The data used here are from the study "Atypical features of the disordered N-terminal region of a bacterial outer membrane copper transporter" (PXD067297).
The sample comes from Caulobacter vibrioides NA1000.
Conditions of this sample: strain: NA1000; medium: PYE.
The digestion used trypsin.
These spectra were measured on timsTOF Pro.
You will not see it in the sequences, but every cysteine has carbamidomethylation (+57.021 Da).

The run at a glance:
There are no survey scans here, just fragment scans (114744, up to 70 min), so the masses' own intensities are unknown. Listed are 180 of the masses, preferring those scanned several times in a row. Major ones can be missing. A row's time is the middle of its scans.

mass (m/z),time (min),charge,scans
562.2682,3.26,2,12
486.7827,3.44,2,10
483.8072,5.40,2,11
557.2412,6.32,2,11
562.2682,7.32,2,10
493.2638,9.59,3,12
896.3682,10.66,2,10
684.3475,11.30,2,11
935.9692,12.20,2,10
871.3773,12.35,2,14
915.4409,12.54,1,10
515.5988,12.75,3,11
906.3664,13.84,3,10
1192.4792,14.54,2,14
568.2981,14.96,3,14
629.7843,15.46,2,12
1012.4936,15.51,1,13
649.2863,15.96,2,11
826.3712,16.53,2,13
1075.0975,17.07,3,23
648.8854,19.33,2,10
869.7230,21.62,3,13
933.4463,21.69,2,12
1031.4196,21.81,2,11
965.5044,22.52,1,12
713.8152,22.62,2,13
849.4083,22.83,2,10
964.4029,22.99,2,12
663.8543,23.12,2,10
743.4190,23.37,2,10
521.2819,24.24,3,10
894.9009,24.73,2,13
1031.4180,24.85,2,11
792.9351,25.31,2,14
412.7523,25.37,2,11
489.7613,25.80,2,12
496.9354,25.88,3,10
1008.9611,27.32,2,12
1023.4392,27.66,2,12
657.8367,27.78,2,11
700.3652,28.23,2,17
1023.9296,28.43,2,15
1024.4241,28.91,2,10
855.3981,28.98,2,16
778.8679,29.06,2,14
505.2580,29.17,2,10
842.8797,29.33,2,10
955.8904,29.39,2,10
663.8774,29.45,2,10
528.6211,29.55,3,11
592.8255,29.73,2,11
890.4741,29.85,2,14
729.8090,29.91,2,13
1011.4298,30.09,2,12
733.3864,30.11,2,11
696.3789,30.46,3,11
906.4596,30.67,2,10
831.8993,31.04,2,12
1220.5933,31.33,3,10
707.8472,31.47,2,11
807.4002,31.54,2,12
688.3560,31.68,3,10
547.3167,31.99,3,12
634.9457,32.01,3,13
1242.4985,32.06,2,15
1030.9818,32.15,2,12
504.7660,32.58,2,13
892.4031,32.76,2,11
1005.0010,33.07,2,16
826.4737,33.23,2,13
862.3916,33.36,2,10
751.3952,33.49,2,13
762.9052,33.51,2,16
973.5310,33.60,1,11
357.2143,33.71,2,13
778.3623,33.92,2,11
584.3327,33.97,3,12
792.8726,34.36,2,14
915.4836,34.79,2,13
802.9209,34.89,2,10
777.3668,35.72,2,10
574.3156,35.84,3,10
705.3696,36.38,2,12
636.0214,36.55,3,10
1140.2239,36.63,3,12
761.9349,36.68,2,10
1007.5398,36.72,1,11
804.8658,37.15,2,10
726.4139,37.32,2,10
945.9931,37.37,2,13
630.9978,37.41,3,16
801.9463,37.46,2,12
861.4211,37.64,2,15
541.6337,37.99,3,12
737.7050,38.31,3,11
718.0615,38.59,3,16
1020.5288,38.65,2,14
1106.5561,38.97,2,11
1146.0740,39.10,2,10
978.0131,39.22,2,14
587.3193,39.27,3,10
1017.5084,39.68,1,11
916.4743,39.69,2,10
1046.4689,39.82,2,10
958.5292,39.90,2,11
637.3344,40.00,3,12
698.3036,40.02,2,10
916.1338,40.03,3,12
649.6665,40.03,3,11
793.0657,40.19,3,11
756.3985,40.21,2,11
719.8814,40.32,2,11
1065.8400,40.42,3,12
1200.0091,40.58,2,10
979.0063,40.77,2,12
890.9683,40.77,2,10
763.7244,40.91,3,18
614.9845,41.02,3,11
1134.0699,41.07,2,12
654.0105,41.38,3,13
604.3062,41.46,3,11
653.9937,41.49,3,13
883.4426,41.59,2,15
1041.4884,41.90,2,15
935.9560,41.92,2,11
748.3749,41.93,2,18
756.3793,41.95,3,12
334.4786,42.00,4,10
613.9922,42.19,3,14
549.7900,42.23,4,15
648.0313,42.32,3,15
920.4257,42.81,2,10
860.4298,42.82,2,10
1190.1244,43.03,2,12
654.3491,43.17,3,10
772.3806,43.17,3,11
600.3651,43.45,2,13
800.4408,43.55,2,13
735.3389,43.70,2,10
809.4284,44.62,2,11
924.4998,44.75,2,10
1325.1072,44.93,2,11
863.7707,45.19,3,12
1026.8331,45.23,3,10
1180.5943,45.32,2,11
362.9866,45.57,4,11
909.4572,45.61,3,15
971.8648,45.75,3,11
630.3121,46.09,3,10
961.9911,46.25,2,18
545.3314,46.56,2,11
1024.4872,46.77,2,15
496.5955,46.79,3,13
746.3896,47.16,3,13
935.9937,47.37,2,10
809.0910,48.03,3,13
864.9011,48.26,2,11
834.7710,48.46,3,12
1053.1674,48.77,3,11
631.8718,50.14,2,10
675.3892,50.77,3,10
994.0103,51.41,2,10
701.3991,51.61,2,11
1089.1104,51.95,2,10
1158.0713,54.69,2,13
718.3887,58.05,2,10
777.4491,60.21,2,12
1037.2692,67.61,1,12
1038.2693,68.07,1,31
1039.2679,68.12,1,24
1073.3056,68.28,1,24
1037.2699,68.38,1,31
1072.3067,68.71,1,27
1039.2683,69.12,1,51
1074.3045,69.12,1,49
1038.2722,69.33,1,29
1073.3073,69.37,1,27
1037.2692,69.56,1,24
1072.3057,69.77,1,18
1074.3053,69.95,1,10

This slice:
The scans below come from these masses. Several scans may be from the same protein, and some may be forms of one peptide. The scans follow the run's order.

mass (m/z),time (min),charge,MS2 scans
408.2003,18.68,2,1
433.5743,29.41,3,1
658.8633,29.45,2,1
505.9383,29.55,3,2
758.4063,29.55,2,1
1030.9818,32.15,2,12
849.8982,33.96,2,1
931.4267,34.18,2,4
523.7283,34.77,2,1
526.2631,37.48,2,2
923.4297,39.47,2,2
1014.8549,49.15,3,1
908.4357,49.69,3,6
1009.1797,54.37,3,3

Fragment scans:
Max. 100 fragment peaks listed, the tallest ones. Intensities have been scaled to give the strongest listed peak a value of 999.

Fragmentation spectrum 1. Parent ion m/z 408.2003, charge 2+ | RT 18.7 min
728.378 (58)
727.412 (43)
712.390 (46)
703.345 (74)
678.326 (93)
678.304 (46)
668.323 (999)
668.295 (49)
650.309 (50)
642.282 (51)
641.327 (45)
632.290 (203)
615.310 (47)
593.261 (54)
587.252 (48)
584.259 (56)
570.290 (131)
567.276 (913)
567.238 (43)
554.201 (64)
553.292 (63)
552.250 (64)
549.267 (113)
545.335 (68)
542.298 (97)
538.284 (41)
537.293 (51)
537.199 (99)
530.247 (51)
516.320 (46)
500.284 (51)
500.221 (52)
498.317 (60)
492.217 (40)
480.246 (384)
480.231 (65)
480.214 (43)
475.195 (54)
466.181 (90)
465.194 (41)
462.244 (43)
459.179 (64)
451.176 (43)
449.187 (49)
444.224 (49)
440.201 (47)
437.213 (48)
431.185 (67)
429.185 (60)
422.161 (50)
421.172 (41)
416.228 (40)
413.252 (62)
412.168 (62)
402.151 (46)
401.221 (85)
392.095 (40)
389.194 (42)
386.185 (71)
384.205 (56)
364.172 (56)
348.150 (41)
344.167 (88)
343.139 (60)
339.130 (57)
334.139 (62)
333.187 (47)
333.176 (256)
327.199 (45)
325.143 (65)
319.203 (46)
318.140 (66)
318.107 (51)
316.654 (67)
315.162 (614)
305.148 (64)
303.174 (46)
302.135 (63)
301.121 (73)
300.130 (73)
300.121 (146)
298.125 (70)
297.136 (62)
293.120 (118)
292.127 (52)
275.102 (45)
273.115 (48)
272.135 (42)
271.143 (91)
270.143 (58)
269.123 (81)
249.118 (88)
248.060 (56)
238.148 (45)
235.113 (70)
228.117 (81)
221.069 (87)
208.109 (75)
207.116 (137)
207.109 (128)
Fragment ions: y3 +EGK 333.18, y4 +F 480.25, y5 +S 567.28, y6 +T 668.32, y3-H2O 315.16, y5-H2O 549.27, y6-H2O 650.31, b3-H2O 318.14, int(FEG) 334.14, int(SFEG) 421.17
Candidate: FTSFEGK
Reliability: high, 95%
Other candidates: none
Source protein: Arginine--tRNA ligase (argS, B8H4W0)

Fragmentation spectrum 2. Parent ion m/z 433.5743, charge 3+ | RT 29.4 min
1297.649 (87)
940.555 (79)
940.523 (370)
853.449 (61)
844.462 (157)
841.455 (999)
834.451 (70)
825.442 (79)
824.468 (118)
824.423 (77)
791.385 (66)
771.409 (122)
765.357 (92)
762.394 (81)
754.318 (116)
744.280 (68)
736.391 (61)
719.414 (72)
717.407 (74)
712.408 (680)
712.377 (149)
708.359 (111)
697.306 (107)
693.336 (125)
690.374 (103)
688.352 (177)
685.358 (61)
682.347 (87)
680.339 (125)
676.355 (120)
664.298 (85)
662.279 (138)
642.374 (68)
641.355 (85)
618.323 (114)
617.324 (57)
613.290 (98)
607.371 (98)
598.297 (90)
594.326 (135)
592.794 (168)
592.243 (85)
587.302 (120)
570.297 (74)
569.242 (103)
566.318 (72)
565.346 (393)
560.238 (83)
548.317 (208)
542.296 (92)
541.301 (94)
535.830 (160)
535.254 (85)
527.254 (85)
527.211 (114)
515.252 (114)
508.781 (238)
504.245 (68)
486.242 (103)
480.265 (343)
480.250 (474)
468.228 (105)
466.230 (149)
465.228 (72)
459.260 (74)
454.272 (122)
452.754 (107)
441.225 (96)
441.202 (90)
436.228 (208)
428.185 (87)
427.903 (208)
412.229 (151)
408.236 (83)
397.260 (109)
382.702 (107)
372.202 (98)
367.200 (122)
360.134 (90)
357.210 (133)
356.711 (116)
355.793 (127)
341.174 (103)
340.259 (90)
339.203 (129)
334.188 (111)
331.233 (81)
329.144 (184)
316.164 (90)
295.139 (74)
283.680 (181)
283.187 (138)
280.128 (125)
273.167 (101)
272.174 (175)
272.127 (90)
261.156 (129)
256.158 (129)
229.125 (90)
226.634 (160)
Fragment ions: y2 +PR 272.17, y4 2+ +T[Dehydrated]P 226.63, y5 +L 565.35, y6 +F 712.41, y6 2+ 356.71, y7 +E 841.46, y8 +V 940.52, b5 587.30, y5-NH3 548.32, y7-NH3 824.42, y7-H2O 2+ 412.23, precursor-NH3 3+ 427.90, int(EKV-H2O) 339.20, int(EKV) 357.21
Candidate: TEKVEFLT[Dehydrated]PPR
Reliability: moderate, 75%
Other candidates: none
Source protein: Tim44-like domain protein (CCNA_03857, A0A0H3CE89), if the peptide is right

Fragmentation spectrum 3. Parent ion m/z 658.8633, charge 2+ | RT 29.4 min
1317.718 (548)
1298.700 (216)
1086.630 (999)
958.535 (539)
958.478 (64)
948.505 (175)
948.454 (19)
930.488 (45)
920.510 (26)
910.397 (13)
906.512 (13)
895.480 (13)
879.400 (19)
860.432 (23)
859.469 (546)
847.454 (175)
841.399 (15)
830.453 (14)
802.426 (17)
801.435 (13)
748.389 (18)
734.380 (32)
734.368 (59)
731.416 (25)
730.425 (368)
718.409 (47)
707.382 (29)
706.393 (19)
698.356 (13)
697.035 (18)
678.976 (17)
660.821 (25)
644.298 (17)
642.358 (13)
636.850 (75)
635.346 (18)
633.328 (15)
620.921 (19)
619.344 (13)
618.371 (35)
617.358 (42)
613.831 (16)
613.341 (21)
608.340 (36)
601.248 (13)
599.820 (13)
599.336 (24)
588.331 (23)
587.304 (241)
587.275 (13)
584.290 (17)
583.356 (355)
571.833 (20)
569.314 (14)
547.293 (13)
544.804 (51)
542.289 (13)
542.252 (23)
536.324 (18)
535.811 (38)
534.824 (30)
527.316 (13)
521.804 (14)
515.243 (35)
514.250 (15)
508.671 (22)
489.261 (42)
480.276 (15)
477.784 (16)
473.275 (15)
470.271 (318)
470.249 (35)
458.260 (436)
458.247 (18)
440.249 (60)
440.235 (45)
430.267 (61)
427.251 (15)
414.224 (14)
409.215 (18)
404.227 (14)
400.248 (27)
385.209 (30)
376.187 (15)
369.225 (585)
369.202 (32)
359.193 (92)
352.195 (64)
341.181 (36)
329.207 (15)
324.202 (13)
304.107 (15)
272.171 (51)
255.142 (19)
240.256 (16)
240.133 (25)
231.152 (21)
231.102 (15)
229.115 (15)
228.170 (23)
Fragment ions: y2 +PR 272.17, y3 +P 369.23, y4 +T 470.27, y5 +L 583.36, y6 +F 730.43, y7 +E 859.47, y8 +V 958.54, y9 +K 1086.63, y10 2+ +E 608.34, b3 +TEK 359.19, b4 +V 458.26, b5 +E 587.30, b6 +F 734.37, b7 +L 847.45, b8 +T 948.51, y2-NH3 255.14, y3-NH3 352.20, y10-H2O 2+ 599.34, y10-NH3 2+ 599.82, b3-H2O 341.18, b4-H2O 440.25, b8-H2O 930.49, a4 430.27, a8 920.51, int(KV) 228.17, int(VEF) 376.19
Candidate: TEKVEFLTPPR
Reliability: very high, 99%
Other candidates: none
Source protein: Tim44-like domain protein (CCNA_03857, A0A0H3CE89)

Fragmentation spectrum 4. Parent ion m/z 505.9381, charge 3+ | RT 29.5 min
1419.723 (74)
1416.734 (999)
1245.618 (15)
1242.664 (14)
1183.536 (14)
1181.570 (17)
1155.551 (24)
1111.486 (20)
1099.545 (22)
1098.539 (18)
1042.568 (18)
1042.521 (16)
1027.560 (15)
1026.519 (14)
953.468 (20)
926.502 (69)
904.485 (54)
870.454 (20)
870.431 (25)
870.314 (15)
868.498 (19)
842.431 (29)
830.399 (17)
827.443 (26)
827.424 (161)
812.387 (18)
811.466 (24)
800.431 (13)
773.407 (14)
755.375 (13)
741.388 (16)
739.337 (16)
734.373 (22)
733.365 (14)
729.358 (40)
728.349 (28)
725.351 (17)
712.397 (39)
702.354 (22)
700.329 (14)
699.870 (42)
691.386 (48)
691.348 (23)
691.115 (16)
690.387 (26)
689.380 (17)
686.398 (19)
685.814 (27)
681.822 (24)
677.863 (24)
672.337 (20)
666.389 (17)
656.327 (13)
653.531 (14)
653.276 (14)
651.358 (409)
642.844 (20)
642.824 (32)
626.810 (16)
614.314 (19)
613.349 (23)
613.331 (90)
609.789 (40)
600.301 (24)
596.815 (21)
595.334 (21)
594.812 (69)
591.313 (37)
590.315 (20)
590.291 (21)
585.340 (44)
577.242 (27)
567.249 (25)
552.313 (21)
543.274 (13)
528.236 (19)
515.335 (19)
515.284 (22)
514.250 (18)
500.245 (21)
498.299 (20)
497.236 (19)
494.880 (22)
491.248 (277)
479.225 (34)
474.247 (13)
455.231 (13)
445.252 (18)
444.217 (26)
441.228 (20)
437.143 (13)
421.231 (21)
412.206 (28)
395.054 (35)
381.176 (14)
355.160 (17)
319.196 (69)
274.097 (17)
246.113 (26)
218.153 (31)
Fragment ions: y2 +AK 218.15, y3 +T 319.20, y5 +GD 491.25, y6 +V 590.32, y7 +V 689.38, y11 2+ 594.81, y12 2+ +L 651.36, y13 +D 1416.73, b5 613.33, b6 +V 712.40, b7 +D 827.42, b8 +V 926.50, y10-NH3 1042.57, y12-NH3 2+ 642.84, y13-H2O 2+ 699.87, b8-NH3 2+ 455.23, a5 585.34, int(ERVD) 500.25
Candidate: VDLERVDVVGDTAK
Reliability: very high, 99%
Other candidates: none
Source protein: Tim44-like domain protein (CCNA_03857, A0A0H3CE89)

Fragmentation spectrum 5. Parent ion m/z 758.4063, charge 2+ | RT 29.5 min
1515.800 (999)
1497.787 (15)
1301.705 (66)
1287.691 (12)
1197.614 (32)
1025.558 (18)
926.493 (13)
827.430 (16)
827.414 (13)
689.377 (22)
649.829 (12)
The same neutral mass as scan 4, in a different charge state and at about the same time. Shared peaks include scan 4's b7, b8 and y7.
Fragment ions: y7 689.38, y12 1301.71, b7 827.43, b8 +V 926.49, b9 +V 1025.56, b11 +GD 1197.61, b12 2+ +T 649.83, precursor 1515.80
Candidate: VDLERVDVVGDTAK
Reliability: high, 90%
Other candidates: none
Source protein: Tim44-like domain protein (CCNA_03857, A0A0H3CE89)

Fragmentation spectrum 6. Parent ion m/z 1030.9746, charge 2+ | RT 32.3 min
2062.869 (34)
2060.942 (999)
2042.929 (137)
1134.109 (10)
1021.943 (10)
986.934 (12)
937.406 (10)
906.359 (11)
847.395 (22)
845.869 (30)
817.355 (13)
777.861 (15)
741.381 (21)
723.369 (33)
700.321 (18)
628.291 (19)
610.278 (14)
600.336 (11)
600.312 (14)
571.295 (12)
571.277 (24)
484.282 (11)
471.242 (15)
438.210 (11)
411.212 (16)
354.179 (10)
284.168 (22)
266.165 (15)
Fragment ions: y2 +HK 284.17, y5 +DTA 571.28, y6 +E 700.32, y7 +F 847.40, y14 2+ 817.36, y15 2+ +G 845.87, b7 628.29, b8 +L 741.38, b7-H2O 610.28, b8-H2O 723.37, precursor-H2O 2+ 1021.94
Candidate: EAGLGAELSEEQFEDTAHK
Reliability: high, 90%
Other candidates: none
Source protein: Arginine--tRNA ligase (argS, B8H4W0)

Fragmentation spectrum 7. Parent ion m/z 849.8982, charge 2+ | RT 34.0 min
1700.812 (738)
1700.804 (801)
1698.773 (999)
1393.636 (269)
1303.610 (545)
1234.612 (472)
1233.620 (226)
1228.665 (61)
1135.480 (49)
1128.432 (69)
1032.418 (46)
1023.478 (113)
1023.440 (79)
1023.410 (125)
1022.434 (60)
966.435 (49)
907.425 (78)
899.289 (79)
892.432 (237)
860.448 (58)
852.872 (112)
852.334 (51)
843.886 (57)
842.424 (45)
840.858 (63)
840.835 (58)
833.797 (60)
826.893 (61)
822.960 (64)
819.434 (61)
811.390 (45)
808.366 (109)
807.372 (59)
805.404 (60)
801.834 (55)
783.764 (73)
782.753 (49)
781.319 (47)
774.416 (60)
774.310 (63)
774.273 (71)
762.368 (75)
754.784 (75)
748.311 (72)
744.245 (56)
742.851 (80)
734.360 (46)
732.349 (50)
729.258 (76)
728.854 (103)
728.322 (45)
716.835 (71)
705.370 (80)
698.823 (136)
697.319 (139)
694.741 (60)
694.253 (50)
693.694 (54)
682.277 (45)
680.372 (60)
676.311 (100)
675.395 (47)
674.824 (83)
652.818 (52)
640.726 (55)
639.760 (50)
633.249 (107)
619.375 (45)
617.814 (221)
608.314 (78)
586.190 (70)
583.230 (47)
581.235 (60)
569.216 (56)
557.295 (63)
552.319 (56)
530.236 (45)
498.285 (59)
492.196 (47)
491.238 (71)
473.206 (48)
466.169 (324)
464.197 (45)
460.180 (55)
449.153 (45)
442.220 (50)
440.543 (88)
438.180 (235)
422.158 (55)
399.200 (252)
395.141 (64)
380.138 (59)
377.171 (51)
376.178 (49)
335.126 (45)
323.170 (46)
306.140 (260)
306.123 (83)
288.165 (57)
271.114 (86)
Fragment ions: y6 734.36, y7 +A 805.40, y8 +S 892.43, y9 +M 1023.48, y11 +PI 1233.62, y12 +C 1393.64, y12 2+ 697.32, b3 +YAA 306.14, b4 +C 466.17, b6 +PI 676.31, y11-H2O 2+ 608.31, a4 438.18, precursor 1698.77
Candidate: YAACPIMSADTETLR
Reliability: moderate, 80%
Other candidates: none
Source protein: Arginine--tRNA ligase (argS, B8H4W0), if the peptide is right

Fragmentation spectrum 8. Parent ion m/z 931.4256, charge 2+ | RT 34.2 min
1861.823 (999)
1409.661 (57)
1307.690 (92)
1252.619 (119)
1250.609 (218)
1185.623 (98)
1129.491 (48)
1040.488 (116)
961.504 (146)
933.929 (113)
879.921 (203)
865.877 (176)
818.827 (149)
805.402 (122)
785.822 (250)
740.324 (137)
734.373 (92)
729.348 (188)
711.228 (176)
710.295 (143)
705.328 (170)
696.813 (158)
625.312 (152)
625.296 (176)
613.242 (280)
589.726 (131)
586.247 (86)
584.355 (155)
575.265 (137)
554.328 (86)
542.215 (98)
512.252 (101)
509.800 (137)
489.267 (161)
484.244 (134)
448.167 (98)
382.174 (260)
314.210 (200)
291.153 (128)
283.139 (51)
Fragment ions: y6 734.37, y7 +A 805.40, y11 2+ 625.31, y12 +C 1409.66, y12 2+ 705.33, b3 +FYA 382.17, b5 +AC 613.24, b6 +P 710.30, y12-NH3 2+ 696.81, a2 283.14
Candidate: FYAACPIM[Oxidation]SADTETLR
Reliability: high, 90%
Other candidates: none
Source protein: Arginine--tRNA ligase (argS, B8H4W0)

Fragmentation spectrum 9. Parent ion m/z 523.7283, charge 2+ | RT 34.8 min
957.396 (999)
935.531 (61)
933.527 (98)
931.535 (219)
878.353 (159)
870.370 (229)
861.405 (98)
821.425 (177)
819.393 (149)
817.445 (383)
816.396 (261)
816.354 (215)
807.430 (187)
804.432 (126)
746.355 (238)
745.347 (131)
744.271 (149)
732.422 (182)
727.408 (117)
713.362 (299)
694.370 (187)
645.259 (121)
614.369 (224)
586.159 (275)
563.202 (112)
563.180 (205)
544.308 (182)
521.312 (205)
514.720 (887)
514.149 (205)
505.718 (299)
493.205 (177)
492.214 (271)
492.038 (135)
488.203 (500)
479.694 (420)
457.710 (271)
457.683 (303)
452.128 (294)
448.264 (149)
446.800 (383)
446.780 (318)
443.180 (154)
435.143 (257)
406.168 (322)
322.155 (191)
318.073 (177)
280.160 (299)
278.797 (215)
Fragment ions: no ion series assigned
Candidate: none found

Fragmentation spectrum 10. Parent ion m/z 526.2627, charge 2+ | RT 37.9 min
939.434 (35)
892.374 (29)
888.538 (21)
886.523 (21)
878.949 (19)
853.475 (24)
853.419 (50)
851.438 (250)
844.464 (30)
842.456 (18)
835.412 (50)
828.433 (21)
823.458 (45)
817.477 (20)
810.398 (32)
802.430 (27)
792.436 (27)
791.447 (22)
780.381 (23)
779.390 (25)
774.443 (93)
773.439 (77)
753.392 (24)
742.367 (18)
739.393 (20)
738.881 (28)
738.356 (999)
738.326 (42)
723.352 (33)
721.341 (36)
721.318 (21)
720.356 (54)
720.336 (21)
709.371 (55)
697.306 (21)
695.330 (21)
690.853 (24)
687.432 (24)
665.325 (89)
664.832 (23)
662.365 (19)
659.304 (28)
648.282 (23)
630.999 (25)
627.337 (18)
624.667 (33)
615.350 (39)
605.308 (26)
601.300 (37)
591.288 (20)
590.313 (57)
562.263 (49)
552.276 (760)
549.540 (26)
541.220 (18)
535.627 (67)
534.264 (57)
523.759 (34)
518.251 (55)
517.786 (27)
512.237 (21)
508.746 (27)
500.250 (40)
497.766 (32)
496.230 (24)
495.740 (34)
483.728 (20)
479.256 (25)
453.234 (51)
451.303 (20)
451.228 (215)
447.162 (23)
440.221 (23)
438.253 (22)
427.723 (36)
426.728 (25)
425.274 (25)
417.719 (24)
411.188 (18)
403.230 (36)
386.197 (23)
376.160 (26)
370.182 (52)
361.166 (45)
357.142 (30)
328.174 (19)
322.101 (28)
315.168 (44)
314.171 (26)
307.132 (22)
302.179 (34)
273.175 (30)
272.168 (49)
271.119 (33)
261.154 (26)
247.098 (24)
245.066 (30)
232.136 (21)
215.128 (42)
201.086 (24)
Fragment ions: y3 +FER 451.23, y4 +T 552.28, y5 +W 738.36, y6 +L 851.44, b2 +AE 201.09, b3 +L 314.17, b4 +W 500.25, b5 +T 601.30, y4-H2O 534.26, y5-NH3 2+ 361.17
Candidate: AELWTFER
Reliability: high, 90%
Other candidates: none
Source protein: Tim44-like domain protein (CCNA_03857, A0A0H3CE89)

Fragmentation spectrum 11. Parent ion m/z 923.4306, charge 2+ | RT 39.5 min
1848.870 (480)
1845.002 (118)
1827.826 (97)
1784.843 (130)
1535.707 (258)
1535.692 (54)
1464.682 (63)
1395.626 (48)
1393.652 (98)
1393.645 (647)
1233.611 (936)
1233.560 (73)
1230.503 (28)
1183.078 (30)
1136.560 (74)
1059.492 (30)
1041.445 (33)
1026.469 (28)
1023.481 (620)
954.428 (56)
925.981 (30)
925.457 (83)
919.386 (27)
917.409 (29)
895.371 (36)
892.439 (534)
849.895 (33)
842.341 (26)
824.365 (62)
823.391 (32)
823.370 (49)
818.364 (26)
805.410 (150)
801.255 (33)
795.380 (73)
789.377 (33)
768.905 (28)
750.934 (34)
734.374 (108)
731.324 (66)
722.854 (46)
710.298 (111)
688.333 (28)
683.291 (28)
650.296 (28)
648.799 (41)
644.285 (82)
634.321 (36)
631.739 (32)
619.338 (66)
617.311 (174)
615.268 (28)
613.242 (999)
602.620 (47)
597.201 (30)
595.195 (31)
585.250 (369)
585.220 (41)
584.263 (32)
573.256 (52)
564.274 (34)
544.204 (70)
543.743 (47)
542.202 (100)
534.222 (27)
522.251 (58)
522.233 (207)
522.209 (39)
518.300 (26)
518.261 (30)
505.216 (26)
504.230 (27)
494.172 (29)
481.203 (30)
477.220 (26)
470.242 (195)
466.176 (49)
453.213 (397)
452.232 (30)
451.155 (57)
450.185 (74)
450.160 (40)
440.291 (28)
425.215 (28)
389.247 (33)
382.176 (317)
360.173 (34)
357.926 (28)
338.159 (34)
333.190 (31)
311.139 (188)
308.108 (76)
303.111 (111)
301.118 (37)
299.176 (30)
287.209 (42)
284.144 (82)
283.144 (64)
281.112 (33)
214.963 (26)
Compared with scan 8, this peptide measures about 15.99 Da lighter. Shared peaks include that scan's b3, b5, b6, y6 and y7. Moved by the same mass, divided by the ion's charge: that scan's y11 2+ to 617.31, y12 to 1393.65.
Fragment ions: y3 +TLR 389.25, y4 +E 518.30, y5 +T 619.34, y6 +D 734.37, y7 +A 805.41, y8 +S 892.44, y9 +M 1023.48, y10 +I 1136.56, y11 +P 1233.61, y11 2+ 617.31, y12 +C 1393.65, y13 +A 1464.68, y14 +A 1535.71, y15 2+ +Y 849.90, b2 +FY 311.14, b3 +A 382.18, b4 +A 453.21, b5 +C 613.24, b6 +P 710.30, b7 +I 823.39, b8 +M 954.43, b9 +S 1041.45, y12-H2O 2+ 688.33, a2 283.14, a5 585.25, int(AAC) 303.11, int(YAAC) 466.18
Candidate: FYAACPIMSADTETLR
Reliability: very high, 99%
Other candidates: none
Source protein: Arginine--tRNA ligase (argS, B8H4W0)

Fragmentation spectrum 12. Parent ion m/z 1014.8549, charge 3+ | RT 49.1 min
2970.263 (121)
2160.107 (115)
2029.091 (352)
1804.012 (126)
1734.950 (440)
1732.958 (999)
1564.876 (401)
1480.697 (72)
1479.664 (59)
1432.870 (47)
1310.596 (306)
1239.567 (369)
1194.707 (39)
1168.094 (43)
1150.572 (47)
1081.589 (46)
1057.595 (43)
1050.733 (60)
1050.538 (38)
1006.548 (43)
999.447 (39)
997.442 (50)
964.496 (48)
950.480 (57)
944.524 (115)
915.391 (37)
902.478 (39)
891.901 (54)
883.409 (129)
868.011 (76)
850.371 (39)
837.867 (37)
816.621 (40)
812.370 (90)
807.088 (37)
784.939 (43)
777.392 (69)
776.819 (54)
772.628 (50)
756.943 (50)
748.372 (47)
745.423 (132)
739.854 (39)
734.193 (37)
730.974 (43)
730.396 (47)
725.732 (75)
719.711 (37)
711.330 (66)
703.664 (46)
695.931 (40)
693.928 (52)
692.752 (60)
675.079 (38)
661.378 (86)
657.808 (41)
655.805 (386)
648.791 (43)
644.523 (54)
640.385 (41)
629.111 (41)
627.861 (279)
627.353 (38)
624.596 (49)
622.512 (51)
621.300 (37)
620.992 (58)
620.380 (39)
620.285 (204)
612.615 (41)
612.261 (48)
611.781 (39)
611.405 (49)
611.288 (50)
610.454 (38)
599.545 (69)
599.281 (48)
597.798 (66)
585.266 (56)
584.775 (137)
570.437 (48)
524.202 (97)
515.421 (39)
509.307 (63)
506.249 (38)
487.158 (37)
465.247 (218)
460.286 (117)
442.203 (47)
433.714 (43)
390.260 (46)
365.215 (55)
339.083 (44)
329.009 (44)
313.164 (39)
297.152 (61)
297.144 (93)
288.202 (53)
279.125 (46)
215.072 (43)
Fragment ions: y2 +LR 288.20, y4 +AT 460.29, y7 +EGV 745.42, y9 +QA 944.52, y10 +L 1057.60, y12 2+ +PV 627.35, y15 +PVD 1564.88, y17 +PA 1732.96, y18 +A 1804.01, y21 +PGA 2029.09, y22 +M 2160.11, b6 612.26, b7 +V 711.33, b8 +T 812.37, b9 +A 883.41, b13 1239.57, b14 +A 1310.60, y21-NH3 2+ 1006.55, b5-NH3 524.20, b10-NH3 997.44, int(PGAA) 297.15, int(PAPV) 365.22, int(PGAAPA) 465.25, int(PVLQA) 509.31
Candidate: QPEDAAVTAMPGAAPAPVDPVLQAEGVATLR
Reliability: high, 85%
Other candidates: none
Source protein: Tim44-like domain protein (CCNA_03857, A0A0H3CE89)

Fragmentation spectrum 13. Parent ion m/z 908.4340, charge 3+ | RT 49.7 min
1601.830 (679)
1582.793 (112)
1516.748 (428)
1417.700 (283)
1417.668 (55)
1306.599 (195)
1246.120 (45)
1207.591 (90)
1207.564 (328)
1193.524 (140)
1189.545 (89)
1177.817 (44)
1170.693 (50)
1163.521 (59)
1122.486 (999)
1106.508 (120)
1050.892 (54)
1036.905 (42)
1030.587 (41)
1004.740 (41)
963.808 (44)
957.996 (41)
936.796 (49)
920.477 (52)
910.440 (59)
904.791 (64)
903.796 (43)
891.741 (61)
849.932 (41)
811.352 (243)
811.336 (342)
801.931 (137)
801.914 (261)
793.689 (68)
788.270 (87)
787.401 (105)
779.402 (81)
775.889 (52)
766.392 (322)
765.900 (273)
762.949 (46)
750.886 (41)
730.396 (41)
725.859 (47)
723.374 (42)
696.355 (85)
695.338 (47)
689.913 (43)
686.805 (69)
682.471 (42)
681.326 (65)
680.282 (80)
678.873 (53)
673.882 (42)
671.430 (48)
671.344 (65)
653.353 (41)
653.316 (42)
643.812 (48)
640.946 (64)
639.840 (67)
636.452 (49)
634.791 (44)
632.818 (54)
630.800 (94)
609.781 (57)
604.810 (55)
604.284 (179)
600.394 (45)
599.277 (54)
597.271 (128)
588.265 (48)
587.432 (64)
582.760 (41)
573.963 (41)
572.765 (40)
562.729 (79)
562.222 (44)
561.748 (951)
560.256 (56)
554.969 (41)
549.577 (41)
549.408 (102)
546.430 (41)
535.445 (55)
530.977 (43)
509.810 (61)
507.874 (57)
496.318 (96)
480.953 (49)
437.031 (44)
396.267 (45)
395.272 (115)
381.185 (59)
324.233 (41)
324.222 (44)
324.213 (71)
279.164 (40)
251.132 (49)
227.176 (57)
Fragment ions: y6 811.34, y9 +PDV 1122.49, y9 2+ 561.75, y10 +A 1193.52, y10 2+ 597.27, y11 +L 1306.60, y13 +PL 1516.75, b10 1106.51, b11 +T 1207.56, b11 2+ 604.28, b13 +PL 1417.70, b14 2+ +L 765.90, b15 +A 1601.83, b16 2+ +P 849.93, y10-H2O 2+ 588.27, b11-H2O 1189.55, b12-H2O 2+ 643.81, int(LL) 227.18
Candidate: AYAEGDRETLTPLLAPDVMDNFER
Reliability: high, 90%
Other candidates: none
Source protein: Tim44-like domain protein (CCNA_03857, A0A0H3CE89)

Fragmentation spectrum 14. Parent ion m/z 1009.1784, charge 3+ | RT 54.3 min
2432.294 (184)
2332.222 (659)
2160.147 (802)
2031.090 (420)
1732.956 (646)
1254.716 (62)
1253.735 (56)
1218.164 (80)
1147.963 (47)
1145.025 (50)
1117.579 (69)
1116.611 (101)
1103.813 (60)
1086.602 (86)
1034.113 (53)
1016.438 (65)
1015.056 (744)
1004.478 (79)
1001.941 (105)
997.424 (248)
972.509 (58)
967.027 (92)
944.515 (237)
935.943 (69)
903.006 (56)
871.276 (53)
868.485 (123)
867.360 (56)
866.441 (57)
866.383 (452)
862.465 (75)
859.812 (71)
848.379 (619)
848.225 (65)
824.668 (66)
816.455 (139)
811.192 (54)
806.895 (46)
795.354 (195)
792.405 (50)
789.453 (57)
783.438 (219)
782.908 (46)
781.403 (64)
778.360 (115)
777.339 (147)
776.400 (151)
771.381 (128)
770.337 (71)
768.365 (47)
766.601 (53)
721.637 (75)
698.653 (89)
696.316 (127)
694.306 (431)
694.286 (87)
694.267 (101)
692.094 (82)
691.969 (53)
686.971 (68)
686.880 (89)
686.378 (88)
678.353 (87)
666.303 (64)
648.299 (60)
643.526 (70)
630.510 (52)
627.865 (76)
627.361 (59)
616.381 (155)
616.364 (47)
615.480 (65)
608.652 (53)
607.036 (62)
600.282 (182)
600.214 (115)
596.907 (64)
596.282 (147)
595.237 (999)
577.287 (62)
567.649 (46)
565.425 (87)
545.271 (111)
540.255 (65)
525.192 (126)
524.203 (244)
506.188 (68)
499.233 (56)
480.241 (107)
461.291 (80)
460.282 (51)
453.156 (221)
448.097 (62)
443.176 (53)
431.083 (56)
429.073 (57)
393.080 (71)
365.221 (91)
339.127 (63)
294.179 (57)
Relative to scan 12, this peptide measures about 17.03 Da lighter. The peaks in common include scan 12's y4, y9, y12 2+, y17 and y22. Moved by the same mass: that scan's b6 to 595.24, b7 to 694.31, b8 to 795.35, b9 to 866.38.
Fragment ions: y4 460.28, y6 +GV 616.38, y8 +AE 816.46, y9 +Q 944.52, y12 +PVL 1253.74, y12 2+ 627.36, y17 1732.96, y21 2+ 1015.06, y22 +M 2160.15, y24 +TA 2332.22, b4 453.16, b5 +A 524.20, b6 +A 595.24, b7 +V 694.31, b8 +T 795.35, b9 +A 866.38, b10 +M 997.42, b5-H2O 506.19, b8-H2O 777.34, b9-H2O 848.38, int(PAPVD) 480.24, y12 2+ iso1 627.87
Candidate: [Gln->pyro-Glu]-QPEDAAVTAMPGAAPAPVDPVLQAEGVATLR
Reliability: high, 90%
Other candidates: none
Source protein: Tim44-like domain protein (CCNA_03857, A0A0H3CE89)

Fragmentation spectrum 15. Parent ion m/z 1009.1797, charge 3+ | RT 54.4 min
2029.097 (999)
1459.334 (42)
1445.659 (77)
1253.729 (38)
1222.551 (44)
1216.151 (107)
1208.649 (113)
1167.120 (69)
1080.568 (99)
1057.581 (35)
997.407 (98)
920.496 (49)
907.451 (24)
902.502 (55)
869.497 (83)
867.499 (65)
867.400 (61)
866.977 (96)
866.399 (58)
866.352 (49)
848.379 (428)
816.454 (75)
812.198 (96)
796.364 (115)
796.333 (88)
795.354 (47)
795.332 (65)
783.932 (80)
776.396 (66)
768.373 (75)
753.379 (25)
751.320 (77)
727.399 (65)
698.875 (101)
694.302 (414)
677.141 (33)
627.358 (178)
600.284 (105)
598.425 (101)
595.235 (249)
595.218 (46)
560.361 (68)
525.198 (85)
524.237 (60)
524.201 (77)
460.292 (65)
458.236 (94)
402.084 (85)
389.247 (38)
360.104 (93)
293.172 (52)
Same precursor as scan 14 and at about the same time. Shared peaks include that scan's b6, b7, b8, b9, y4, y8, y12 and y12 2+.
Fragment ions: y3 +TLR 389.25, y4 +A 460.29, y8 816.45, y10 +LQ 1057.58, y12 +PV 1253.73, y12 2+ 627.36, y17 2+ 866.98, y18 2+ +A 902.50, y21 +PGA 2029.10, y22 2+ +M 1080.57, y25 2+ +VTA 1216.15, b5 524.20, b6 +A 595.24, b7 +V 694.30, b8 +T 795.35, b9 +A 866.40, b13 1222.55, y7-H2O 727.40, b9-H2O 848.38, b9 iso1 867.40
Candidate: [Gln->pyro-Glu]-QPEDAAVTAMPGAAPAPVDPVLQAEGVATLR
Reliability: high, 90%
Other candidates: none
Source protein: Tim44-like domain protein (CCNA_03857, A0A0H3CE89)

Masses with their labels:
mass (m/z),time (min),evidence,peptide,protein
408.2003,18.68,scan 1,FTSFEGK,argS
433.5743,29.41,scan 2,TEKVEFLT[Dehydrated]PPR (uncertain),"Tim44-like domain protein (A0A0H3CE89), if the peptide is right"
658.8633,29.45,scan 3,TEKVEFLTPPR,Tim44-like domain protein (A0A0H3CE89)
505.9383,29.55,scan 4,VDLERVDVVGDTAK,Tim44-like domain protein (A0A0H3CE89)
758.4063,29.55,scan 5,VDLERVDVVGDTAK,Tim44-like domain protein (A0A0H3CE89)
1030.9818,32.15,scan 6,EAGLGAELSEEQFEDTAHK,argS
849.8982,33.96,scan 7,YAACPIMSADTETLR (uncertain),"argS, if the peptide is right"
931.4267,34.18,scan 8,FYAACPIM[Oxidation]SADTETLR,argS
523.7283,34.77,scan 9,unknown,-
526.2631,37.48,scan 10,AELWTFER,Tim44-like domain protein (A0A0H3CE89)
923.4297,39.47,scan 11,FYAACPIMSADTETLR,argS
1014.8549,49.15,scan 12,QPEDAAVTAMPGAAPAPVDPVLQAEGVATLR,Tim44-like domain protein (A0A0H3CE89)
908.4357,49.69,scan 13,AYAEGDRETLTPLLAPDVMDNFER,Tim44-like domain protein (A0A0H3CE89)
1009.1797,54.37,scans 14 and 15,[Gln->pyro-Glu]-QPEDAAVTAMPGAAPAPVDPVLQAEGVATLR,Tim44-like domain protein (A0A0H3CE89)

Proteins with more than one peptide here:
- Scans 1, 6, 8 and 11: 3 peptides of Arginine--tRNA ligase (argS, B8H4W0). These scans cover residues 430-448, 474-480 and 556-571 of its 600 residues. Scan 7 may belong here too.
- Scans 3, 4, 5, 10, 12, 13, 14 and 15: 5 peptides of Tim44-like domain protein (CCNA_03857, A0A0H3CE89). These scans cover residues 34-64, 89-112, 123-147 and 174-181 of its 200 residues. Scan 2 may belong here too.